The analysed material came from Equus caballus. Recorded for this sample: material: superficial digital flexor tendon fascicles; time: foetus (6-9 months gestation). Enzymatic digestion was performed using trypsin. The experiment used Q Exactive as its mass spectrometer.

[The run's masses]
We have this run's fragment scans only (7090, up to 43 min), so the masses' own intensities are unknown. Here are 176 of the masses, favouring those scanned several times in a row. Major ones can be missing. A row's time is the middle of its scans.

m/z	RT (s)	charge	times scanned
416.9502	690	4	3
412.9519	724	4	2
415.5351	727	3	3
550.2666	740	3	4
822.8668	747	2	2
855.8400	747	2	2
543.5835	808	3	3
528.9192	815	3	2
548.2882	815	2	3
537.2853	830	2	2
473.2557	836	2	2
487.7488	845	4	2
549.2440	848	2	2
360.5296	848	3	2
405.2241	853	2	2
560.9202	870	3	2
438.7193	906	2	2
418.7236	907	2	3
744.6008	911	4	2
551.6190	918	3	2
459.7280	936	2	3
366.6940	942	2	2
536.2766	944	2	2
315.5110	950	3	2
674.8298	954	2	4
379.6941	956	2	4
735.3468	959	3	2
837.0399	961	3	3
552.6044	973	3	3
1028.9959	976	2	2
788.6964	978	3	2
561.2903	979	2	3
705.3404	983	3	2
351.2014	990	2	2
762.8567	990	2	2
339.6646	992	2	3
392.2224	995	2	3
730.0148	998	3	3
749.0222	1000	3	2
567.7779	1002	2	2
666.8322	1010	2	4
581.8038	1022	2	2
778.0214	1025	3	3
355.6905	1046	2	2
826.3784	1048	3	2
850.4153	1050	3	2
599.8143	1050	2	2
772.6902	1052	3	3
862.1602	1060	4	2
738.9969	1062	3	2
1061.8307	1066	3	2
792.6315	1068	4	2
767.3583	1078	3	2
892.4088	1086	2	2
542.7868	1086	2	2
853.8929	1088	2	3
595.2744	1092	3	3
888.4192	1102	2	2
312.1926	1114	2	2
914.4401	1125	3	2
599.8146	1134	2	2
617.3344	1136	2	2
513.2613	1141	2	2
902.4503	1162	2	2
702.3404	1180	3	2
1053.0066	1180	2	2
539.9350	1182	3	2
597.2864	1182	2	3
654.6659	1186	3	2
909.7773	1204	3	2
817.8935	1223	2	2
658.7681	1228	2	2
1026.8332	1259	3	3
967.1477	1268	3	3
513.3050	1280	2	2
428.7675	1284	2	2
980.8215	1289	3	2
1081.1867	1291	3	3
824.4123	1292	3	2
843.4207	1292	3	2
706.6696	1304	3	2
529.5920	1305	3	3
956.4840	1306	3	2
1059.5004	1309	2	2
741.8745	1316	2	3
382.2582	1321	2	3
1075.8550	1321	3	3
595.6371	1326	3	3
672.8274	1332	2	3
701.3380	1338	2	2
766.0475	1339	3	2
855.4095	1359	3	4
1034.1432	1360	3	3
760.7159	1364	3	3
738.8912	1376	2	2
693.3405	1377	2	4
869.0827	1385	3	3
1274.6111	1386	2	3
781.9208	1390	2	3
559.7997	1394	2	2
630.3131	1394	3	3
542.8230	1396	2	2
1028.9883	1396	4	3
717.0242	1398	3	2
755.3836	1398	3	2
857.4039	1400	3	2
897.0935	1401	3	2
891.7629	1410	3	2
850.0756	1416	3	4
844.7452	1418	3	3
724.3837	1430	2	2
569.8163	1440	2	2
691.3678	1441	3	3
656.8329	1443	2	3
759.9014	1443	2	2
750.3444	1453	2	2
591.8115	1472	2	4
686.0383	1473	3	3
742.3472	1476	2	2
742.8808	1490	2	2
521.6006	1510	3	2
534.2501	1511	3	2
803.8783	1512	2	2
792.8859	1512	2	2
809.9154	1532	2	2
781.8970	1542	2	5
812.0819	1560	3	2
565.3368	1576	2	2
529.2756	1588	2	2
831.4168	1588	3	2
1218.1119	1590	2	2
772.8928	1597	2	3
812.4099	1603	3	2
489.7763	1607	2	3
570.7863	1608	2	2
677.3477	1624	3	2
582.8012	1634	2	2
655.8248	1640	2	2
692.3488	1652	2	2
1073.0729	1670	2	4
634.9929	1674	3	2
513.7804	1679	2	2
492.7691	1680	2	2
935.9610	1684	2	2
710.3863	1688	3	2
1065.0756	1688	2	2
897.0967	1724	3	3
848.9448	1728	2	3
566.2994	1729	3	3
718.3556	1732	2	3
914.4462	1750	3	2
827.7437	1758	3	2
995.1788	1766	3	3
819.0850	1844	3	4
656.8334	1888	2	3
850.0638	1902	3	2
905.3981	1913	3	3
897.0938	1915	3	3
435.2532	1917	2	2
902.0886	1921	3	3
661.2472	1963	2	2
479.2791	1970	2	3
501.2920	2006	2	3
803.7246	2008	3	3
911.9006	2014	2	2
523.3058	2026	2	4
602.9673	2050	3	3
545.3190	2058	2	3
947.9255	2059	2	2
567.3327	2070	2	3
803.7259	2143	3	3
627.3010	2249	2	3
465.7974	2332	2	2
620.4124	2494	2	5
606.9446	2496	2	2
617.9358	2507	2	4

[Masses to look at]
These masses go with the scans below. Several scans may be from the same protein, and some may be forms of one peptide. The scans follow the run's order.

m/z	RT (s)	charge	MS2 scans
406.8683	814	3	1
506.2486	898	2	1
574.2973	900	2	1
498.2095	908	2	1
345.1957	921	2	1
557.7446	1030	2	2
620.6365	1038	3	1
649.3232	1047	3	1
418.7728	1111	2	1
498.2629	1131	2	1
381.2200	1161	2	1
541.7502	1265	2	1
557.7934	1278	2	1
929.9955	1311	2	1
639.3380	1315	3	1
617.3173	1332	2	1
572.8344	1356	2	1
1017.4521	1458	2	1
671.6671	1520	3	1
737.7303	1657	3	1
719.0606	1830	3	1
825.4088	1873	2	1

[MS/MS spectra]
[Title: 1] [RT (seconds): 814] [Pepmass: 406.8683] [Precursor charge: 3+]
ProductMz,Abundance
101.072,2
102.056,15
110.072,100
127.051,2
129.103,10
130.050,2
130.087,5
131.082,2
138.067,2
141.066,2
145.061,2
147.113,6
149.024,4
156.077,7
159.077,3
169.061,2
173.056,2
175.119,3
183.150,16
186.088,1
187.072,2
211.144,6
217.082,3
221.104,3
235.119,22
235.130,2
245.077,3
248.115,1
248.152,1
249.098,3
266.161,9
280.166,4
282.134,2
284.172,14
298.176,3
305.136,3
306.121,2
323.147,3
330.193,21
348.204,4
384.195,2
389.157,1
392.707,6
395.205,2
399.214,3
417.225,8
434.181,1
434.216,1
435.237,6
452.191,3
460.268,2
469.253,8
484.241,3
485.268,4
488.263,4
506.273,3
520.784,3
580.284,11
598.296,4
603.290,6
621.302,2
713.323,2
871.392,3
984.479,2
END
Candidate: HPLSADEGQHK
Estimated confidence: confident, 99%
From: Collagen alpha-1(XIV) chain (COL14A1, A0A9L0RD15)
Identified fragments: Q immonium 101.072, E immonium 102.056, H immonium 110.072, y1-18 129.103, y1-17 130.087, internal SA-28 131.082, internal SA-18 141.066, y1 147.113, internal SA 159.077, internal PL-28 183.150, internal GQ 186.088, internal AD 187.072, internal PL 211.144, internal DE-28 217.082, b2 235.119, y4^2 235.130, internal DE 245.077, y2-18 266.161, internal PLS-18 280.166, y2 284.172, internal PLS 298.176, internal GQH 323.147, b3-18 330.193, b3 348.204, y3-17 395.205, b4-18 417.225, b4 435.237, internal EGQH 452.191, y4 469.253, internal PLSAD 484.241, b5-18 488.263, b5 506.273, y5-18 580.284, y5 598.296, b6-18 603.290, b6 621.302, y6 713.323, y8 871.392, y9 984.479

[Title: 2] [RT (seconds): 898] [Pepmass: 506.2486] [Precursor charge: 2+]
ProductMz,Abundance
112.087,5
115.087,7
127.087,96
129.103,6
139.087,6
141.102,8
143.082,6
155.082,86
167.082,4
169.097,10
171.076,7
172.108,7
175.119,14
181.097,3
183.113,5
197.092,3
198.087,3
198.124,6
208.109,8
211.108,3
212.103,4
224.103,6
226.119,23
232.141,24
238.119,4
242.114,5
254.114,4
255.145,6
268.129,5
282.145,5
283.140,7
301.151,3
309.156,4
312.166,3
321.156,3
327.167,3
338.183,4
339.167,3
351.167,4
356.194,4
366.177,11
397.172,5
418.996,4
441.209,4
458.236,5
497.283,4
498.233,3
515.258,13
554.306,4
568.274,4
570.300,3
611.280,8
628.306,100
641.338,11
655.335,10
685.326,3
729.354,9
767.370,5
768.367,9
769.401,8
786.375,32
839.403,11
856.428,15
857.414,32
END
Candidate: GPAGTP[Oxidation]GPEGR
Estimated confidence: fairly confident, 90%
From: Collagen alpha-2(XI) chain (COL11A2, A0A9L0SVZ6)
Identified fragments: R-17 immonium 112.087, a2 127.087, internal PA-28 141.102, internal P[Oxidation]G-28 143.082, b2 155.082, internal PA 169.097, internal P[Oxidation]G 171.076, y1 175.119, a3 198.124, b3-18 208.109, b3 226.119, y2 232.141, a4 255.145, internal P[Oxidation]GP 268.129, b4 283.140, internal PAGT 327.167, b5-18 366.177, internal P[Oxidation]GPE 397.172, y4-17 441.209, y4 458.236, y5-17 498.233, y5 515.258, y6-17 611.280, y6 628.306, y7 729.354, y8-18 768.367, y8 786.375, y9-18 839.403, y9 857.414

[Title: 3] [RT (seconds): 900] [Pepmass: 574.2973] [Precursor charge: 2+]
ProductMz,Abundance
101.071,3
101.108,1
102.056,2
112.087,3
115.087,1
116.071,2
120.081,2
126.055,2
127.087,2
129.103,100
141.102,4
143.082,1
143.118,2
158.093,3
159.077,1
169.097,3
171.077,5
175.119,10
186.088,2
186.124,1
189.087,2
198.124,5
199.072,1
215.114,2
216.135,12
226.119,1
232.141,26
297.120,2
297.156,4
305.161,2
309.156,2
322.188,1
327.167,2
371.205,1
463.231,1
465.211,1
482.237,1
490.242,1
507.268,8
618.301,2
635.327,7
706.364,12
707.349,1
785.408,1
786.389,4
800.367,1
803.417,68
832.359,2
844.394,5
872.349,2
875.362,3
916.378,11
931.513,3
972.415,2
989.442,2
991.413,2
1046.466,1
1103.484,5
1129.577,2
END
Candidate: ESKPAQGQFR
Estimated confidence: confident, 99%
From: Collagen alpha-1(XIV) chain (COL14A1, A0A9L0RD15)
Identified fragments: Q immonium 101.071, K immonium 101.108, a1 102.056, R-17 immonium 112.087, F immonium 120.081, y1-17 158.093, y1 175.119, a2 189.087, b2-18 199.072, internal PAQ 297.156, y2-17 305.161, y2 322.188, b3-18 327.167, internal PAQGQ 482.237, y4-17 490.242, y4 507.268, y5-17 618.301, y5 635.327, y6 706.364, y7-17 786.389, y7 803.417, y8 931.513

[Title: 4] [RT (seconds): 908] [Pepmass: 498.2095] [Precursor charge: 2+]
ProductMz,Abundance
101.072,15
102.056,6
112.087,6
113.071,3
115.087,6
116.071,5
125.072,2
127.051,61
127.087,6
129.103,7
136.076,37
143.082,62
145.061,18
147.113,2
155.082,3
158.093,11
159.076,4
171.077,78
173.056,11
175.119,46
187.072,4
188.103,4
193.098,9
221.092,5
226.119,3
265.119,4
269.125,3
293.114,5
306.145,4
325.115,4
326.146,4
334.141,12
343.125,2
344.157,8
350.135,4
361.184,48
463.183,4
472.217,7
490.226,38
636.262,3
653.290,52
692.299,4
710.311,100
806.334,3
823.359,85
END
Candidate: GDP[Oxidation]GYEGER
Estimated confidence: fairly confident, 90%
From: Collagen alpha-1(VI) chain (COL6A1, A0A3Q2KM06)
Identified fragments: E immonium 102.056, R-17 immonium 112.087, Y immonium 136.076, internal P[Oxidation]G-28 143.082, a2 145.061, y1-17 158.093, internal EG-28 159.076, internal P[Oxidation]G 171.077, b2 173.056, y1 175.119, internal EG 187.072, internal GY-28 193.098, internal GY 221.092, internal YE-28 265.119, internal YE 293.114, b4-18 325.115, internal P[Oxidation]GY 334.141, b4 343.125, y3-17 344.157, internal GYE 350.135, y3 361.184, internal P[Oxidation]GYE 463.183, y4-18 472.217, y4 490.226, y5-17 636.262, y5 653.290, y6-18 692.299, y6 710.311, y7-17 806.334, y7 823.359

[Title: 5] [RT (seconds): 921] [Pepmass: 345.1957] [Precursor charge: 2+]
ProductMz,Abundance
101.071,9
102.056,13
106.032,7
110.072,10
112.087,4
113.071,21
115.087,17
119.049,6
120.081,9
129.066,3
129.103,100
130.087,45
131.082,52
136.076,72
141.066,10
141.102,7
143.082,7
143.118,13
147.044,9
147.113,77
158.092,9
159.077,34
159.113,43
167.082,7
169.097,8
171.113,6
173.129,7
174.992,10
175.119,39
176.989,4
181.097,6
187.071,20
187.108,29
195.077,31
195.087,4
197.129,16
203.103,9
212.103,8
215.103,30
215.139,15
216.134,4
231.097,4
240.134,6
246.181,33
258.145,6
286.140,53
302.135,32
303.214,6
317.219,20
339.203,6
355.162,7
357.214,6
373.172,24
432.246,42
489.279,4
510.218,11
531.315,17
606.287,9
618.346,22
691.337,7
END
Candidate: ASVDAVK
Estimated confidence: confident, 99%
From: Collagen alpha-1(VI) chain (COL6A1, A0A3Q2KM06)
Identified fragments: y1-18 129.103, y1-17 130.087, a2 131.082, b2-18 141.066, y1 147.113, b2 159.077, b3-18 240.134, y2 246.181, b3 258.145, internal VDA 286.140, internal SVD 302.135, y3 317.219, b4-18 355.162, b4 373.172, y4 432.246, y5 531.315, y6 618.346

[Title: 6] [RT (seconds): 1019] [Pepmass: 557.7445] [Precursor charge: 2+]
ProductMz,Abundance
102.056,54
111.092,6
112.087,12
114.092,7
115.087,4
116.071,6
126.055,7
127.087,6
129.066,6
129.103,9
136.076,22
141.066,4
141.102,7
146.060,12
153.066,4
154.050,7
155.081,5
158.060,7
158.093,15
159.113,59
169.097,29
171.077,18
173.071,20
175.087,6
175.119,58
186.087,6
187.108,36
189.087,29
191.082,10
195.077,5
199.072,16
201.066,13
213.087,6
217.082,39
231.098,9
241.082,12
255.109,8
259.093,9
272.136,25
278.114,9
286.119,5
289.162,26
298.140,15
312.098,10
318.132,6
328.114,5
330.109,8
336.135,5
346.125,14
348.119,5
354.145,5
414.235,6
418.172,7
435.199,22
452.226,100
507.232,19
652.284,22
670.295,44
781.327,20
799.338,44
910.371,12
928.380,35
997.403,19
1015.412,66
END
Candidate: VSEEW[Dioxidation]YNR
Estimated confidence: fairly confident, 90%
From: Collagen alpha-1(XIV) chain (COL14A1, A0A9L0RD15)
Identified fragments: E immonium 102.056, R-17 immonium 112.087, Y immonium 136.076, y1-17 158.093, a2 159.113, b2-18 169.097, y1 175.119, b2 187.108, internal SE-28 189.087, internal SE-18 199.072, internal SE 217.082, internal EE-28 231.098, internal EE-18 241.082, internal EE 259.093, y2-17 272.136, internal YN 278.114, y2 289.162, b3-18 298.140, internal SEE-18 328.114, internal EW[Dioxidation]-18 330.109, internal SEE 346.125, internal EW[Dioxidation] 348.119, y3-17 435.199, y3 452.226, y4-18 652.284, y4 670.295, y5-18 781.327, y5 799.338, y6-18 910.371, y6 928.380, y7-18 997.403, y7 1015.412

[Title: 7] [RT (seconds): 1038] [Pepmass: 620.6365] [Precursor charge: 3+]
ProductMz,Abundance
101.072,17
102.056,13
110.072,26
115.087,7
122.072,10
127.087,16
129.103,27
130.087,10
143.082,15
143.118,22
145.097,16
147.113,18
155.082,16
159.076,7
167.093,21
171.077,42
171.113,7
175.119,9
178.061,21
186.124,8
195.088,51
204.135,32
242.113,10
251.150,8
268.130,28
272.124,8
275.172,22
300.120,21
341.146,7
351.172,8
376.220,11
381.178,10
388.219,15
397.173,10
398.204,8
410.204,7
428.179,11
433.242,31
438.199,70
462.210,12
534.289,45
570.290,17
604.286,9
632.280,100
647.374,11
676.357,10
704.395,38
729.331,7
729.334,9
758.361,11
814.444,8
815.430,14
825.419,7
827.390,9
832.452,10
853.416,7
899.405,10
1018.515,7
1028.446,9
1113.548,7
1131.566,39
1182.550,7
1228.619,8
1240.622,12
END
Candidate: GHP[Oxidation]GPP[Oxidation]GPP[Oxidation]GEQGLTGTAGK
Estimated confidence: leaning, 70%
From: Collagen alpha-2(XI) chain (COL11A2, A0A9L0SVZ6), if the peptide is right
Identified fragments: Q immonium 101.072, E immonium 102.056, H immonium 110.072, internal GP-28 127.087, y1-18 129.103, y1-17 130.087, internal P[Oxidation]G-28 143.082, internal GL-28 143.118, y1 147.113, internal GP 155.082, internal TG 159.076, a2 167.093, internal P[Oxidation]G 171.077, internal GL 171.113, y2-18 186.124, b2 195.088, y2 204.135, internal P[Oxidation]GP 268.130, y3 275.172, internal P[Oxidation]GE 300.120, y4 376.220, internal P[Oxidation]GPP[Oxidation] 381.178, internal PP[Oxidation]GE 397.173, internal P[Oxidation]GEQ 428.179, y5 433.242, internal P[Oxidation]GPP[Oxidation]G 438.199, b5 462.210, y6 534.289, a7 604.286, b7 632.280, y7 647.374, y8 704.395, b8 729.331, y9-18 814.444, y9-17 815.430, y9 832.452, b10 899.405, y11 1018.515, b11 1028.446, y12-18 1113.548, y12 1131.566, y13 1228.619

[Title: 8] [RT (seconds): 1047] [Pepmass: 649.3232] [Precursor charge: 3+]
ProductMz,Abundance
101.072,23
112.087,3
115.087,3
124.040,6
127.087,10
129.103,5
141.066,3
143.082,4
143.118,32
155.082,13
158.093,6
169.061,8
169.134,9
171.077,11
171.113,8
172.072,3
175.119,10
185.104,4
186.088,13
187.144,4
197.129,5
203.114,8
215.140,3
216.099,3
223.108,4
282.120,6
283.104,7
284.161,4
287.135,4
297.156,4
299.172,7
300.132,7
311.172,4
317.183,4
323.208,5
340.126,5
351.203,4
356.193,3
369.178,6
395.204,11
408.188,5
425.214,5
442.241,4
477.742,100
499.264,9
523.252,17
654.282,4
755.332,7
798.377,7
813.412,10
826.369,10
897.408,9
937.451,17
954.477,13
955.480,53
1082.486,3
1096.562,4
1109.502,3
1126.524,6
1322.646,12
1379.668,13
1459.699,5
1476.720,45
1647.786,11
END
Candidate: GIQGNPGPVGDP[Oxidation]GERGPP[Oxidation]GR
Estimated confidence: leaning, 65%
From: Collagen alpha-2(XI) chain (COL11A2, A0A9L0SVZ6), if the peptide is right
Identified fragments: Q immonium 101.072, R-17 immonium 112.087, internal PG-28 127.087, internal P[Oxidation]G-28 143.082, a2 143.118, internal PG 155.082, y1-17 158.093, internal PV-28 169.134, internal P[Oxidation]G 171.077, b2 171.113, internal GN 172.072, y1 175.119, internal QG 186.088, internal PV 197.129, b3 299.172, internal QGN 300.132, internal GPVG 311.172, internal PGPV 351.203, b4 356.193, internal PVGD 369.178, y4-17 425.214, y4 442.241, y9^2 477.742, y5 499.264, internal PGPVGD 523.252, y9-17 937.451, y9 954.477, y11-17 1109.502, y11 1126.524, y13 1322.646, y14 1379.668, y15-17 1459.699, y15 1476.720, y17 1647.786

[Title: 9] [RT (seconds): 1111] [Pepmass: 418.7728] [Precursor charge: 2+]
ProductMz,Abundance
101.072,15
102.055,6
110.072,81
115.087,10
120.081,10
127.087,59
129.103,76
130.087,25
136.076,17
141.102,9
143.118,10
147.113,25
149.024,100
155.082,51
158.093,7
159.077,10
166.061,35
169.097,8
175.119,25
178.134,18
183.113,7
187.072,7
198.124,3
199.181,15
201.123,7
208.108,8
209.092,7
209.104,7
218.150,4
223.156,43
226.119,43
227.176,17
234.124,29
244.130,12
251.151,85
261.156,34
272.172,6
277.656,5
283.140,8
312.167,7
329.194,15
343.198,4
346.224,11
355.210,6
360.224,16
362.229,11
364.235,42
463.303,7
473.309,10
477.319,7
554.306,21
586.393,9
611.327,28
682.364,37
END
Candidate: LHIIVNK
Estimated confidence: confident, 99%
From: Collagen alpha-1(XIV) chain (COL14A1, A0A9L0RD15)
Identified fragments: H immonium 110.072, y1-18 129.103, y1-17 130.087, y1 147.113, a2 223.156, y2-17 244.130, b2 251.151, y2 261.156, y3-17 343.198, b3-18 346.224, y3 360.224, y6^2 362.229, b3 364.235, internal HIIV 463.303, y4 473.309, b4 477.319, y5 586.393

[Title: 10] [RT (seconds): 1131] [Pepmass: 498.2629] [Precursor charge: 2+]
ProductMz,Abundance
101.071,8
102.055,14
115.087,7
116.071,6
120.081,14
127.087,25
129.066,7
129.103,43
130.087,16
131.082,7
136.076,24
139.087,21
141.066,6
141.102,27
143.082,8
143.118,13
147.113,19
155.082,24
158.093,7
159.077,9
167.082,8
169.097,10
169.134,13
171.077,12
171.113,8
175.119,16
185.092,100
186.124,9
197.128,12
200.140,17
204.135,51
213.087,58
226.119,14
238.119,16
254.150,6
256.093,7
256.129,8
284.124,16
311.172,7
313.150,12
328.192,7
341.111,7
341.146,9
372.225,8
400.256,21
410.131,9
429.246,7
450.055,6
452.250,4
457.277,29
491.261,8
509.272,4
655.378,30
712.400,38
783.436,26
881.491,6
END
Candidate: GP[Oxidation]P[Oxidation]GIP[Oxidation]GAPGK
Estimated confidence: leaning, 70%
From: Collagen type IX alpha 3 chain (COL9A3, A0A9L0S245), if the peptide is right
Identified fragments: y1-18 129.103, y1-17 130.087, a2 143.082, y1 147.113, b2 171.077, y2-18 186.124, y2 204.135, internal GAP 226.119, a3 256.129, b3 284.124, a4 313.150, y7^2 328.192, b4 341.146, y4 372.225, y5 429.246, y7 655.378, y8 712.400

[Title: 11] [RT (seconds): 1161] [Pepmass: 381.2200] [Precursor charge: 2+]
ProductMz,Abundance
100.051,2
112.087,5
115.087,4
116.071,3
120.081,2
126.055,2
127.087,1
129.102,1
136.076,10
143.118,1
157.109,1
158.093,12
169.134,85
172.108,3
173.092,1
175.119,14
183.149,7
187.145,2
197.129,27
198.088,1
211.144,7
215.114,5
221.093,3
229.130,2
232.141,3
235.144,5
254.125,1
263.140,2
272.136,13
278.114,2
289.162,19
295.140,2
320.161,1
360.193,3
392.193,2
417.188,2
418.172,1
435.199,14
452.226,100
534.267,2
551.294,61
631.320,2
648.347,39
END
Candidate: IPVYGGR
Estimated confidence: confident, 99%
From: Collagen alpha-1(XIV) chain (COL14A1, A0A9L0RD15)
Identified fragments: R-17 immonium 112.087, Y immonium 136.076, y1-18 157.109, y1-17 158.093, internal PV-28 169.134, y1 175.119, a2 183.149, internal PV 197.129, b2 211.144, y2-17 215.114, internal YG 221.093, y2 232.141, internal VY-28 235.144, internal VY 263.140, y3-17 272.136, internal YGG 278.114, y3 289.162, internal VYG 320.161, internal PVY 360.193, y4-17 435.199, y4 452.226, y5-17 534.267, y5 551.294, y6-17 631.320, y6 648.347

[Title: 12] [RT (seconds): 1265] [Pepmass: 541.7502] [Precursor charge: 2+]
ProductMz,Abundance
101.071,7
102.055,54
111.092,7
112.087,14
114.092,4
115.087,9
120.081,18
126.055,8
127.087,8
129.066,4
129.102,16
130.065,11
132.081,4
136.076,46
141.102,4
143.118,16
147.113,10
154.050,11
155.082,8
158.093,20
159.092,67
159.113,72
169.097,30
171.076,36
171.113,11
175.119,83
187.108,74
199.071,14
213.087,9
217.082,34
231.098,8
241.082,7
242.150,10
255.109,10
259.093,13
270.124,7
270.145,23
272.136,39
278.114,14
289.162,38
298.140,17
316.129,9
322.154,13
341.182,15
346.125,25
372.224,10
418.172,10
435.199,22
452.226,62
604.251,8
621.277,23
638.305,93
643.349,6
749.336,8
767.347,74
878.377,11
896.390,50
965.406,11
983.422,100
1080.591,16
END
Against scan 6, the neutral mass is about 31.99 Da lighter. Recurring here: that scan's b2, y1, y2 and y3. Moved by the same mass: that scan's y4 to 638.305, y5 to 767.347, y6 to 896.390, y7 to 983.422.
Candidate: VSEEWYNR
Estimated confidence: confident, 99%
From: Collagen alpha-1(XIV) chain (COL14A1, A0A9L0RD15)
Identified fragments: E immonium 102.055, R-17 immonium 112.087, Y immonium 136.076, y1-17 158.093, W immonium 159.092, a2 159.113, b2-18 169.097, y1 175.119, b2 187.108, internal SE-18 199.071, internal SE 217.082, internal EE-28 231.098, internal EE-18 241.082, internal EE 259.093, y2-17 272.136, internal YN 278.114, y2 289.162, b3-18 298.140, internal EW 316.129, internal SEE 346.125, y3-17 435.199, y3 452.226, y4-17 621.277, y4 638.305, y5-18 749.336, y5 767.347, y6-18 878.377, y6 896.390, y7-18 965.406, y7 983.422

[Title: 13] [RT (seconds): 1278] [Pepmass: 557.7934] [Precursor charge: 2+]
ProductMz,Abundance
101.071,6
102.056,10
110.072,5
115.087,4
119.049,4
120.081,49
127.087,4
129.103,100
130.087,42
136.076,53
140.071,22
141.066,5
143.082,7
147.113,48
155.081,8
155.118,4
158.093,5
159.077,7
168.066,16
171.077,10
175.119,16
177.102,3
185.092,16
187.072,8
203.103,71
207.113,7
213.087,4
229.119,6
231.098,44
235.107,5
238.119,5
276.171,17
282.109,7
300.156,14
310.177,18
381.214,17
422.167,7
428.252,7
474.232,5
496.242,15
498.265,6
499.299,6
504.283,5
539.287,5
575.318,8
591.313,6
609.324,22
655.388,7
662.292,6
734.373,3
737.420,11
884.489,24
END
Candidate: TEFKLDAYK
Estimated confidence: confident, 99%
From: Collagen alpha-1(XIV) chain (COL14A1, A0A9L0RD15)
Identified fragments: E immonium 102.056, F immonium 120.081, y1-18 129.103, y1-17 130.087, Y immonium 136.076, y1 147.113, internal DA-28 159.077, internal DA 187.072, a2 203.103, internal AY-28 207.113, b2-18 213.087, internal LD 229.119, b2 231.098, internal AY 235.107, internal FK 276.171, internal LDA 300.156, y2 310.177, y3 381.214, internal KLDA 428.252, y4 496.242, y8-18^2 498.265, internal FKLD 504.283, y5-18 591.313, y5 609.324, b6 734.373, y6 737.420, y7 884.489

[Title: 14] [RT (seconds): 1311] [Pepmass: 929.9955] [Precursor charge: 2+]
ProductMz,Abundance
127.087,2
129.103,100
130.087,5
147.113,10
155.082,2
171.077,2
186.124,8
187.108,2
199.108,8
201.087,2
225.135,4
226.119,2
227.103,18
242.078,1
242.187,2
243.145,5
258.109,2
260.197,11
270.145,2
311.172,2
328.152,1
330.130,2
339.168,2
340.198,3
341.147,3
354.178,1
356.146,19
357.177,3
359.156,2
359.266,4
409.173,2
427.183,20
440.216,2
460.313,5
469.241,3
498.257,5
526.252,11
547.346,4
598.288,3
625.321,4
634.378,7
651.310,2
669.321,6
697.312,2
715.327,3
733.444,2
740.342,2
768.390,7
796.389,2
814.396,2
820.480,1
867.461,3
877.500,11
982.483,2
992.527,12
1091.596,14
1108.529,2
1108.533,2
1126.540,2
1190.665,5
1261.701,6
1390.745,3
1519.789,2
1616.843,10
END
Candidate: GGKPEEAVVDGSVSSTVLK
Estimated confidence: confident, 99%
From: Collagen alpha-1(XIV) chain (COL14A1, A0A9L0RD15)
Identified fragments: y1-18 129.103, y1-17 130.087, y1 147.113, b3-18 225.135, b3-17 226.119, y2-18 242.187, b3 243.145, y2 260.197, internal EEA 330.130, b4 340.198, internal PEE 356.146, internal VDGS 359.156, y3 359.266, internal PEEA 427.183, y4 460.313, b5 469.241, internal PEEAV 526.252, y5 547.346, b6 598.288, internal PEEAVV 625.321, y6 634.378, b7-18 651.310, b7 669.321, y7 733.444, b8 768.390, y8 820.480, b9 867.461, y9 877.500, b10 982.483, y10 992.527, y11 1091.596, b12-18 1108.529, b12 1126.540, y12 1190.665, y13 1261.701, y14 1390.745, y15 1519.789, y16 1616.843

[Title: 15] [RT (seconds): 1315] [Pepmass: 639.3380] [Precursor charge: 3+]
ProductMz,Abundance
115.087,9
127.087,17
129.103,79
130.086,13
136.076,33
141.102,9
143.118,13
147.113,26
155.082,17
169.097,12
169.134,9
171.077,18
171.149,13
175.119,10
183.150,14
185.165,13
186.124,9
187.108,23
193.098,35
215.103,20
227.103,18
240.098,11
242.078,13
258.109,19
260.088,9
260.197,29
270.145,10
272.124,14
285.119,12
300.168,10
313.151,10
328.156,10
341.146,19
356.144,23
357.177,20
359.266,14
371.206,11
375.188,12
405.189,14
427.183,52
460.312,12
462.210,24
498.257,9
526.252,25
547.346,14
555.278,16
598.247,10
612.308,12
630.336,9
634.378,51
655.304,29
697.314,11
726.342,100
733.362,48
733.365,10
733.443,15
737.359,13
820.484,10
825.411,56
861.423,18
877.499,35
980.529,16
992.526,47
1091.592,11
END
Relative to scan 14, this peptide measures about 57.02 Da heavier. The peaks in common include that scan's y4, y5, y6, y7, y8, y9, y10 and y11. Shifted by that mass: that scan's b3 to 300.168, b6 to 655.304, b7 to 726.342, b8 to 825.411.
Candidate: [Carbamidomethyl]-GGKPEEAVVDGSVSSTVLK
Estimated confidence: leaning, 70%
From: Collagen alpha-1(XIV) chain (COL14A1, A0A9L0RD15), if the peptide is right
Identified fragments: y1-18 129.103, y1-17 130.086, y1 147.113, internal DGS-18 242.078, internal DGS 260.088, y2 260.197, internal VDG 272.124, b3 300.168, b6^2 328.156, internal PEE 356.144, y3 359.266, internal VSST 375.188, internal PEEA 427.183, y4 460.312, internal PEEAV 526.252, y5 547.346, y6 634.378, b6 655.304, b7 726.342, y7 733.443, y8 820.484, b8 825.411, y9 877.499, y10 992.526, y11 1091.592

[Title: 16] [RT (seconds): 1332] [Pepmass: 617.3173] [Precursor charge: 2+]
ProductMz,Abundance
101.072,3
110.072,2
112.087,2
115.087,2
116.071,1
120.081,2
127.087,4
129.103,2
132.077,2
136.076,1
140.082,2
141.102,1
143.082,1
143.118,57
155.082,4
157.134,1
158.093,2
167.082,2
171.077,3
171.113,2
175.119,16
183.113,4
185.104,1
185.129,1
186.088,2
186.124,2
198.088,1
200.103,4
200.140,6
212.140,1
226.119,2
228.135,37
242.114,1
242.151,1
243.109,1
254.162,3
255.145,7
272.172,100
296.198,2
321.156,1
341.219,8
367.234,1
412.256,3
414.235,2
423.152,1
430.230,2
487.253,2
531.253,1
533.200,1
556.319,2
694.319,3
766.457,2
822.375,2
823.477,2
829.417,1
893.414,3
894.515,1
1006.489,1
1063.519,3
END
Candidate: [Carbamidomethyl]-IGLAQYSGDPR
Estimated confidence: fairly confident, 90%
From: Collagen alpha-1(XIV) chain (COL14A1, A0A9L0RD15)
Identified fragments: Q immonium 101.072, R-17 immonium 112.087, Y immonium 136.076, a1 143.118, internal LA-28 157.134, y1-17 158.093, b1 171.113, y1 175.119, internal LA 185.129, internal AQ 200.103, a2 200.140, b2 228.135, internal GLA 242.151, y2-18 254.162, y2-17 255.145, y2 272.172, b3 341.219, b4 412.256, internal YSGD 423.152, y5 531.253, y6 694.319, y7 822.375, b8-18 829.417, y8 893.414, y9 1006.489, y10 1063.519

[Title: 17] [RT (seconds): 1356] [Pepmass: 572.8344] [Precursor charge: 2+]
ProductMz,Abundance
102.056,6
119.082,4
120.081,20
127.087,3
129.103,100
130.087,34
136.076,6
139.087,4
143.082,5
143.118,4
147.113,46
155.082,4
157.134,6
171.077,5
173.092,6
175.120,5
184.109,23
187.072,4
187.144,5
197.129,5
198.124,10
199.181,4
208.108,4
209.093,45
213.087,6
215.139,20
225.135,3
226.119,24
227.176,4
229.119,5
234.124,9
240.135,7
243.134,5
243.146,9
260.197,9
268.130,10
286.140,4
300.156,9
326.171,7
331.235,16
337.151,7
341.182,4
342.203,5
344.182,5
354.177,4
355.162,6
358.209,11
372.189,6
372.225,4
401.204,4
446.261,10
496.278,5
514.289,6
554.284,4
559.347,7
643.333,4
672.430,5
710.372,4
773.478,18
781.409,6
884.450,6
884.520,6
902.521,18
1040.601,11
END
Candidate: NKETLLDAIK
Estimated confidence: confident, 99%
From: Collagen alpha-1(XIV) chain (COL14A1, A0A9L0RD15)
Identified fragments: E immonium 102.056, y1-18 129.103, y1-17 130.087, y1 147.113, b2-18 225.135, b2-17 226.119, b2 243.146, y2 260.197, internal LDA 300.156, internal ETL-18 326.171, y3 331.235, internal LLD 342.203, internal ETL 344.182, b3-18 354.177, b3-17 355.162, b3 372.189, y4 446.261, y5 559.347, y6 672.430, y7 773.478, y8 902.521

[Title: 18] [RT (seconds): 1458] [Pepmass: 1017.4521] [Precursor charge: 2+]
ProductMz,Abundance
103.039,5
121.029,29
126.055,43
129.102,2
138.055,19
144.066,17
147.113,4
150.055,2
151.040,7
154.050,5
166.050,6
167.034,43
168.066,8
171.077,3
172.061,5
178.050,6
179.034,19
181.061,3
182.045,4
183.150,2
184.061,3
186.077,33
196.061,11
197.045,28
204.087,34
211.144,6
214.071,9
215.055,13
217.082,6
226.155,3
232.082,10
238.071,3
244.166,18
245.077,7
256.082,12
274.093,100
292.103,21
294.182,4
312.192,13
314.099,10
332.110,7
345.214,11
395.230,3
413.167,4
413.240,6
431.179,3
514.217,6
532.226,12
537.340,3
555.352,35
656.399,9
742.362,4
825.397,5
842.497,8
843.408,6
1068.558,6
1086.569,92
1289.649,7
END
Candidate: DESVTPLTPK with O-linked sugar of composition HexNAc1Hex1NeuAc2 (+947.323 Da); the site is not settled
Estimated confidence: fairly confident, 90%
From: Mimecan (OGN, F6PVJ6)
Identified fragments: y1-18 129.102, oxonium HexNAc fragment 138.055, oxonium HexNAc fragment 144.066, y1 147.113, oxonium HexNAc-2H2O 168.066, internal PL-28 183.150, oxonium HexNAc-H2O 186.077, oxonium HexNAc 204.087, internal PL 211.144, a2 217.082, y2-18 226.155, y2 244.166, b2 245.077, oxonium NeuAc-H2O 274.093, oxonium NeuAc 292.103, internal TPL-18 294.182, internal TPL 312.192, b3-18 314.099, b3 332.110, y3 345.214, b4-18 413.167, y8-17^2 413.240, b4 431.179, b5-18 514.217, b5 532.226, y5-18 537.340, y5 555.352, y6 656.399, b7 742.362, b8-18 825.397, y8 842.497, b8 843.408, Y0 1086.569, Y1 1289.649

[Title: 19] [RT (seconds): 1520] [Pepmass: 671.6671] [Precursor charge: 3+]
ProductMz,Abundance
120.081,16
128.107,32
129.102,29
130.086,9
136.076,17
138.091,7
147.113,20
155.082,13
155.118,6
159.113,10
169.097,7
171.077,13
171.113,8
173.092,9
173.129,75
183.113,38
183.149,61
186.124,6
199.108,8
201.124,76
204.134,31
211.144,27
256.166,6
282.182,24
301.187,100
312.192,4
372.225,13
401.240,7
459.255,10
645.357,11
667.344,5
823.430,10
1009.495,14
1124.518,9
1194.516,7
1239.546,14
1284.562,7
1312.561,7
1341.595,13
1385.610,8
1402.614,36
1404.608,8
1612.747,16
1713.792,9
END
Candidate: VTVTPIYDDGEGVSVSAPGK with a sodium ion in place of a proton (+21.982 Da) (unlocalised)
Estimated confidence: fairly confident, 90%
From: Collagen alpha-1(XIV) chain (COL14A1, A0A9L0RD15)
Identified fragments: y1-18 129.102, y1-17 130.086, Y immonium 136.076, y1 147.113, internal PG 155.082, internal AP 169.097, internal TP-28 171.113, a2 173.129, b2-18 183.113, internal PI-28 183.149, y2-18 186.124, internal TP 199.108, b2 201.124, y2 204.134, internal PI 211.144, b3-18 282.182, y3 301.187, internal TPI 312.192, y4 372.225, b4 401.240, y5 459.255, y7 645.357, y11 1009.495, y12 1124.518, y13 1239.546, y14 1402.614, y16 1612.747, y17 1713.792

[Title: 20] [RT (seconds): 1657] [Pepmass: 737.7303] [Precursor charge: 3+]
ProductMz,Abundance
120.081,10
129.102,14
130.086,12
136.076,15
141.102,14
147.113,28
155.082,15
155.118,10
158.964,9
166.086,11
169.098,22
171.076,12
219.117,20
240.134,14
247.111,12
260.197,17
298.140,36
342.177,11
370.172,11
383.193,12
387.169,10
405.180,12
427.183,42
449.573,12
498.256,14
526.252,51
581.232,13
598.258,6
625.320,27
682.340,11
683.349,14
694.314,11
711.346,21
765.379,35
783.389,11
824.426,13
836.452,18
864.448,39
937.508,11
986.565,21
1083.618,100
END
Candidate: PAEEVVGTVM[Oxidation]VPGSQNNLLLK
Estimated confidence: confident, 98%
From: Collagen alpha-1(XIV) chain (COL14A1, A0A9L0RD15)
Identified fragments: y1-18 129.102, y1-17 130.086, a2 141.102, y1 147.113, internal PG 155.082, b2 169.098, internal VM[Oxidation]-28 219.117, internal VM[Oxidation] 247.111, y2 260.197, b3 298.140, internal NNL 342.177, internal PGSQ 370.172, internal GTVM[Oxidation] 405.180, b4 427.183, a5 498.256, b5 526.252, internal PGSQNN 598.258, b6 625.320, b7 682.340, b8-18 765.379, b8 783.389, b9-18 864.448, y9 986.565, y10 1083.618

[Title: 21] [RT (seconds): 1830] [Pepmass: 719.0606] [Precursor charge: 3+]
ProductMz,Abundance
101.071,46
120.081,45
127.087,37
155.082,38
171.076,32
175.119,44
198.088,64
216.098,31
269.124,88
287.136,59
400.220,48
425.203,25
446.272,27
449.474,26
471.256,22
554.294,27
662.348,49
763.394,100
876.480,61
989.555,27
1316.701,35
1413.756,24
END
Candidate: [Carbamidomethyl]-ASALATIGPPTELITSEVTAR
Estimated confidence: leaning, 75%
From: Collagen alpha-1(XIV) chain (COL14A1, A0A9L0RD15), if the peptide is right
Identified fragments: a1 101.071, internal GP-28 127.087, internal GP 155.082, y1 175.119, b2-18 198.088, b2 216.098, b3-18 269.124, b3 287.136, b4 400.220, internal PPTE 425.203, y4 446.272, b5 471.256, b6-18 554.294, y6 662.348, y7 763.394, y8 876.480, y9 989.555, y12 1316.701, y13 1413.756

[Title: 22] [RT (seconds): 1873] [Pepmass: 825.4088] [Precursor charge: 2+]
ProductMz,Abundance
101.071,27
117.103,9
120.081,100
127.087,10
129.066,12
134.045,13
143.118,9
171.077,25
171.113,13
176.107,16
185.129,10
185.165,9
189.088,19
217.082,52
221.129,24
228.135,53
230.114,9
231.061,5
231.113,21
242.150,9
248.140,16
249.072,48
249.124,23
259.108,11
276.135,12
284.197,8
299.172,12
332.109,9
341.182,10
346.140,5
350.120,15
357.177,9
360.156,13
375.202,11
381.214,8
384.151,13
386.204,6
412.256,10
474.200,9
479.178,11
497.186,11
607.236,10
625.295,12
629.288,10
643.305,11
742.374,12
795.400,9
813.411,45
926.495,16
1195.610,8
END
Candidate: IGADGTQVAIVQFTDD
Estimated confidence: confident, 99%
From: Collagen alpha-1(XIV) chain (COL14A1, A0A9L0RD15)
Identified fragments: Q immonium 101.071, F immonium 120.081, internal GA 129.066, y1 134.045, a2 143.118, b2 171.113, internal AI 185.129, internal TD-28 189.088, internal TD 217.082, internal FT-28 221.129, internal QV 228.135, internal TQ 230.114, y2-18 231.061, internal FT-18 231.113, b3 242.150, internal QF-28 248.140, y2 249.072, internal FT 249.124, internal QF 276.135, internal VAI 284.197, internal QVA 299.172, y3-18 332.109, y3 350.120, b4 357.177, internal VQF 375.202, internal GTQV 386.204, internal QVAI 412.256, y4-18 479.178, y4 497.186, y5-18 607.236, b7-18 625.295, b7 643.305, b8 742.374, b9-18 795.400, b9 813.411, b10 926.495

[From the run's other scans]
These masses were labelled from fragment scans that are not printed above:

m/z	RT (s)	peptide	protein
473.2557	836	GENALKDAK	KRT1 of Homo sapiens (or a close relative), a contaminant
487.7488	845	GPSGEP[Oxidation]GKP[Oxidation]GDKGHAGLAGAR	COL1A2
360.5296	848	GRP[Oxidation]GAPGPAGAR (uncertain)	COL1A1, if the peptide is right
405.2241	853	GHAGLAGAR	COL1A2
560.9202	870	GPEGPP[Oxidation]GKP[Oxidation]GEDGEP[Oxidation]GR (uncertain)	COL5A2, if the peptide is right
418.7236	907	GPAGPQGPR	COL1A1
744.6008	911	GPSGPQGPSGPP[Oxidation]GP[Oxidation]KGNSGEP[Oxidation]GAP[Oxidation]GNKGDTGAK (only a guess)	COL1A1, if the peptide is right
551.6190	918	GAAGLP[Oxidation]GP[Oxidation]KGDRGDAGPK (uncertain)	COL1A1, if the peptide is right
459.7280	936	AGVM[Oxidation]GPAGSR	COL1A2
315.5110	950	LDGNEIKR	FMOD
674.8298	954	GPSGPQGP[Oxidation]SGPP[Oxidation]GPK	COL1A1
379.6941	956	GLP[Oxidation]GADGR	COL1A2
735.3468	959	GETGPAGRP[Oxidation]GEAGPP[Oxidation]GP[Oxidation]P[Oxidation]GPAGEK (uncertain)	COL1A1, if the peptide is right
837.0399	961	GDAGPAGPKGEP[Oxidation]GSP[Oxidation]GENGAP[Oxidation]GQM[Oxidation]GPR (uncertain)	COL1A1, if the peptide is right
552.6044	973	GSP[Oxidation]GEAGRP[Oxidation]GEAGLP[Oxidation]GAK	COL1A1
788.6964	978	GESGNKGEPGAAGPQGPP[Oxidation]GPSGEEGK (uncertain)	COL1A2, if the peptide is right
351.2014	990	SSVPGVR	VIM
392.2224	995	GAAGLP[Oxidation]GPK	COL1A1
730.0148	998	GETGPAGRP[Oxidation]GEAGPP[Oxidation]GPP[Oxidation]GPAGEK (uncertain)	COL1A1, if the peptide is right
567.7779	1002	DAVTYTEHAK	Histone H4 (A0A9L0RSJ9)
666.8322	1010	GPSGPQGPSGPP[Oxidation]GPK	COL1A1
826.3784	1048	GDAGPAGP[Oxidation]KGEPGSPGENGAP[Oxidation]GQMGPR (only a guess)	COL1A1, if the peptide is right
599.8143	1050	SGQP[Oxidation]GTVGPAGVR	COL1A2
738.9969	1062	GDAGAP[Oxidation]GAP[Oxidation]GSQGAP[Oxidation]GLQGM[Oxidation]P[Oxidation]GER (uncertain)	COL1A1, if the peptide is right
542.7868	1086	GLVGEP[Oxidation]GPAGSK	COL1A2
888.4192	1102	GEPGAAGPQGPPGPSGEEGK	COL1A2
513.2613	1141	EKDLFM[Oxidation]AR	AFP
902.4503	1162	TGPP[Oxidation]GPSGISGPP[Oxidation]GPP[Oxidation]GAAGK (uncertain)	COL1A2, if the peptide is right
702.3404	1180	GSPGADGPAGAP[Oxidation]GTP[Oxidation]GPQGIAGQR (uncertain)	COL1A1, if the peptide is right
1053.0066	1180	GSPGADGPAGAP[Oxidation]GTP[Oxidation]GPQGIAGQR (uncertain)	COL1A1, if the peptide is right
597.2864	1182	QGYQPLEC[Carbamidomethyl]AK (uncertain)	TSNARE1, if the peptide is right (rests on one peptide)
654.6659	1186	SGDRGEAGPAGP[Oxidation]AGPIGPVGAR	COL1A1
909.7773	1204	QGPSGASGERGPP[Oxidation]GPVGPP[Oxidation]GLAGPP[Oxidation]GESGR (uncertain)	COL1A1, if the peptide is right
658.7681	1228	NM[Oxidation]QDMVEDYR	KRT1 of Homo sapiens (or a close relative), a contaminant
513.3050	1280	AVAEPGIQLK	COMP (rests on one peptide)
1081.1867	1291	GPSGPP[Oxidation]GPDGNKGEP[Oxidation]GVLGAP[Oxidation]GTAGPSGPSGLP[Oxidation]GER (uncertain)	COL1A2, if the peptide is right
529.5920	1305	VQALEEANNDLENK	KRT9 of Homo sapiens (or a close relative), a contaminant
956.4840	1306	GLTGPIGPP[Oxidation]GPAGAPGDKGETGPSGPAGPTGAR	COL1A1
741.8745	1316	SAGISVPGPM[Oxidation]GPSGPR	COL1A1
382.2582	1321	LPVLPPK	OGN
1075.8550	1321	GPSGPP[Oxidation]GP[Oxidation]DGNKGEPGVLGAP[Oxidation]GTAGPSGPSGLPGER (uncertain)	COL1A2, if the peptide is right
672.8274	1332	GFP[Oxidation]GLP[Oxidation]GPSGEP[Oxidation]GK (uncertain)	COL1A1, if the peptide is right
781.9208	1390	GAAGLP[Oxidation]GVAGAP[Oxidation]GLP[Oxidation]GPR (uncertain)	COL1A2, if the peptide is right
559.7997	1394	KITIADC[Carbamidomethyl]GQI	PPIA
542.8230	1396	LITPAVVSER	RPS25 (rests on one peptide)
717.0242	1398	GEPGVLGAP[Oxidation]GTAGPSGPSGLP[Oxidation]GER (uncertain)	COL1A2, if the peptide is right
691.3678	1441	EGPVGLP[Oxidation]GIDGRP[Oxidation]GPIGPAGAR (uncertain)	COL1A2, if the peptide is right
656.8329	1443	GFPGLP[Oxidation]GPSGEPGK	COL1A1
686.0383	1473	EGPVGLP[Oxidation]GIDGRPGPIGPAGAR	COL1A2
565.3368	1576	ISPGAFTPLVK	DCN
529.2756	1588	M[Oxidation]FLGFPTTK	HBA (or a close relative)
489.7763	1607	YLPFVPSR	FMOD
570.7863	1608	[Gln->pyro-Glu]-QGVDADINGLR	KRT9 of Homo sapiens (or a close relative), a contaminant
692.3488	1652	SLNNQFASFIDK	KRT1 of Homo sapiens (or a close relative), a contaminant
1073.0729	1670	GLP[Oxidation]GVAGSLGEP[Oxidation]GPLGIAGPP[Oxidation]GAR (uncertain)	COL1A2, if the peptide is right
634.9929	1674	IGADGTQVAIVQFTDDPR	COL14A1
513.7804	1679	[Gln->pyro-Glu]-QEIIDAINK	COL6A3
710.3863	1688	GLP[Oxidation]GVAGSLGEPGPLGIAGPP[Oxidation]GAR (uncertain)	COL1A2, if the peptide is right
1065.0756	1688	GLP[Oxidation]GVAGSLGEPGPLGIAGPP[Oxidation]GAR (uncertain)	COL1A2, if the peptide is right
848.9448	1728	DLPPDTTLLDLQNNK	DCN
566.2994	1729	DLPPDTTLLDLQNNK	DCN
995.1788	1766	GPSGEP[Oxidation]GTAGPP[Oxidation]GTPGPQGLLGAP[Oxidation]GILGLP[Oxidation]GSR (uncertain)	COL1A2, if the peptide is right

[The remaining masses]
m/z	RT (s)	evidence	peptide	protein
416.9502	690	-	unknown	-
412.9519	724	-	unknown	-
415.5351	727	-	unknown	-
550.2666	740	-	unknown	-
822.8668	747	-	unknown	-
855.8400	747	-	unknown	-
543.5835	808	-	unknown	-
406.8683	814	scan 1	HPLSADEGQHK	COL14A1
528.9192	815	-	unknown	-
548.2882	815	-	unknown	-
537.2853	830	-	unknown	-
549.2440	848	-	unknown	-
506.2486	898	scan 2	GPAGTP[Oxidation]GPEGR	COL11A2
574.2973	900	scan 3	ESKPAQGQFR	COL14A1
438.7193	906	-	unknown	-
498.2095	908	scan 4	GDP[Oxidation]GYEGER	COL6A1
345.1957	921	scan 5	ASVDAVK	COL6A1
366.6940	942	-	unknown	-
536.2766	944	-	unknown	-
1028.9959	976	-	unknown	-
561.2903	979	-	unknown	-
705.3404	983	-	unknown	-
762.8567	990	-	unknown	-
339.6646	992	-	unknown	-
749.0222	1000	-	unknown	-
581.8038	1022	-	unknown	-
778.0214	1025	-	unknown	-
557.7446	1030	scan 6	VSEEW[Dioxidation]YNR	COL14A1
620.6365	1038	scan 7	GHP[Oxidation]GPP[Oxidation]GPP[Oxidation]GEQGLTGTAGK (uncertain)	COL11A2, if the peptide is right
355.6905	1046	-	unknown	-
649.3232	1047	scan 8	GIQGNPGPVGDP[Oxidation]GERGPP[Oxidation]GR (uncertain)	COL11A2, if the peptide is right
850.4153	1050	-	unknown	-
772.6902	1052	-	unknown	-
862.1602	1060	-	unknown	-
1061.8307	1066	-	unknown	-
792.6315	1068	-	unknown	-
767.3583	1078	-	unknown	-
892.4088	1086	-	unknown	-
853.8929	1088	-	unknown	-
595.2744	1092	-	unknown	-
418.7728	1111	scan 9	LHIIVNK	COL14A1
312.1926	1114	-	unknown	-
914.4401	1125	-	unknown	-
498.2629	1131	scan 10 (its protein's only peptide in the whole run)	GP[Oxidation]P[Oxidation]GIP[Oxidation]GAPGK (uncertain)	COL9A3, if the peptide is right (rests on one peptide)
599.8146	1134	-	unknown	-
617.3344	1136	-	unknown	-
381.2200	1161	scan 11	IPVYGGR	COL14A1
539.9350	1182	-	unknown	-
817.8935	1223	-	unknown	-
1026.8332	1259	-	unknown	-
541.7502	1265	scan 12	VSEEWYNR	COL14A1
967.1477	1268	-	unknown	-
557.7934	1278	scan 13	TEFKLDAYK	COL14A1
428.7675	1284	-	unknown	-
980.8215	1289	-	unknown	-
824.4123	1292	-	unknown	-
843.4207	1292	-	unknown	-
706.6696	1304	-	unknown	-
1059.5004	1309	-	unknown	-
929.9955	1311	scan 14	GGKPEEAVVDGSVSSTVLK	COL14A1
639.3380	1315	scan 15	[Carbamidomethyl]-GGKPEEAVVDGSVSSTVLK (uncertain)	COL14A1, if the peptide is right
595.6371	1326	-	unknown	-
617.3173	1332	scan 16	[Carbamidomethyl]-IGLAQYSGDPR	COL14A1
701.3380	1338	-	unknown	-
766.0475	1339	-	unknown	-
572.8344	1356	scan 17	NKETLLDAIK	COL14A1
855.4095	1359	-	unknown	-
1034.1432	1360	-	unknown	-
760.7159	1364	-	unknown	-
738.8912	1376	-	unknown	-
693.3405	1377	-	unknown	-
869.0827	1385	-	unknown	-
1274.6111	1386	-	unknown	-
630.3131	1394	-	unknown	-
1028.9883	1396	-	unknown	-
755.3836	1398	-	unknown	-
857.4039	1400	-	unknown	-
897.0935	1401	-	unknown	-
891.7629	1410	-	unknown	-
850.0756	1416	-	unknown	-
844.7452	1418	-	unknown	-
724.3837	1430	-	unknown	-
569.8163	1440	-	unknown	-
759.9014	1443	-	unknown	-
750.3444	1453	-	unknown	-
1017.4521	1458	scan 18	DESVTPLTPK with O-linked sugar of composition HexNAc1Hex1NeuAc2 (+947.323 Da); the site is not settled	OGN
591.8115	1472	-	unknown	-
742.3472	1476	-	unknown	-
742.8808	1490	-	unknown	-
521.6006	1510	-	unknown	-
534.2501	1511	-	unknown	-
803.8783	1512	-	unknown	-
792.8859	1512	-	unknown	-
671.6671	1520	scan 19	VTVTPIYDDGEGVSVSAPGK with a sodium ion in place of a proton (+21.982 Da) (unlocalised)	COL14A1
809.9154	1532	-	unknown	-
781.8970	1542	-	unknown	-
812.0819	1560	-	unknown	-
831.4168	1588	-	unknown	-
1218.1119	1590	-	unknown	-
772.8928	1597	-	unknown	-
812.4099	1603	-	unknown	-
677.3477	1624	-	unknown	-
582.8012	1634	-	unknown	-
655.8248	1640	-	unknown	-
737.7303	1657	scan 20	PAEEVVGTVM[Oxidation]VPGSQNNLLLK	COL14A1
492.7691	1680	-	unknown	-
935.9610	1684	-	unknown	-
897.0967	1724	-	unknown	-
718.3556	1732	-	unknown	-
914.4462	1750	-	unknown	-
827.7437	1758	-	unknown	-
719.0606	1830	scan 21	[Carbamidomethyl]-ASALATIGPPTELITSEVTAR (uncertain)	COL14A1, if the peptide is right
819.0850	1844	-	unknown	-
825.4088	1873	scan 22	IGADGTQVAIVQFTDD	COL14A1
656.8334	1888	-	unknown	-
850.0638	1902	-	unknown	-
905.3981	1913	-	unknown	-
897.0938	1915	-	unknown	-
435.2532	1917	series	likely a PEG-type polymer or detergent, one of a series 44.026 Da apart in neutral mass	-
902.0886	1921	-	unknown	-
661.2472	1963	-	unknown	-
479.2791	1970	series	likely a PEG-type polymer or detergent, one of a series 44.026 Da apart in neutral mass	-
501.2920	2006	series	likely a PEG-type polymer or detergent, one of a series 44.026 Da apart in neutral mass	-
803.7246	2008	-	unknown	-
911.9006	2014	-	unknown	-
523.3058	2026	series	likely a PEG-type polymer or detergent, one of a series 44.026 Da apart in neutral mass	-
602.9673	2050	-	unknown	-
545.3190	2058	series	likely a PEG-type polymer or detergent, one of a series 44.026 Da apart in neutral mass	-
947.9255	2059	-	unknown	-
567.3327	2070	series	likely a PEG-type polymer or detergent, one of a series 44.026 Da apart in neutral mass	-
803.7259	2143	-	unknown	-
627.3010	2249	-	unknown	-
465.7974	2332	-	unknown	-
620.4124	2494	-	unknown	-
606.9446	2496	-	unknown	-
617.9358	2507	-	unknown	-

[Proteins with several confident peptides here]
- Scans 1, 3, 6, 9, 11, 12, 13, 14, 16, 17, 19, 20 and 22: 12 peptides of Collagen alpha-1(XIV) chain (COL14A1, A0A9L0RD15). These scans cover residues 107-116, 197-207, 392-410, 645-655, 659-665, 776-796, 806-825, 837-844, 1065-1080, 1083-1101 and 1360-1366 of its 1796 residues. Scans 15 and 21 may belong here too.
- Scans 4 and 5: 2 peptides of Collagen alpha-1(VI) chain (COL6A1, A0A3Q2KM06). These scans cover residues 115-121 and 263-271 of its 1027 residues.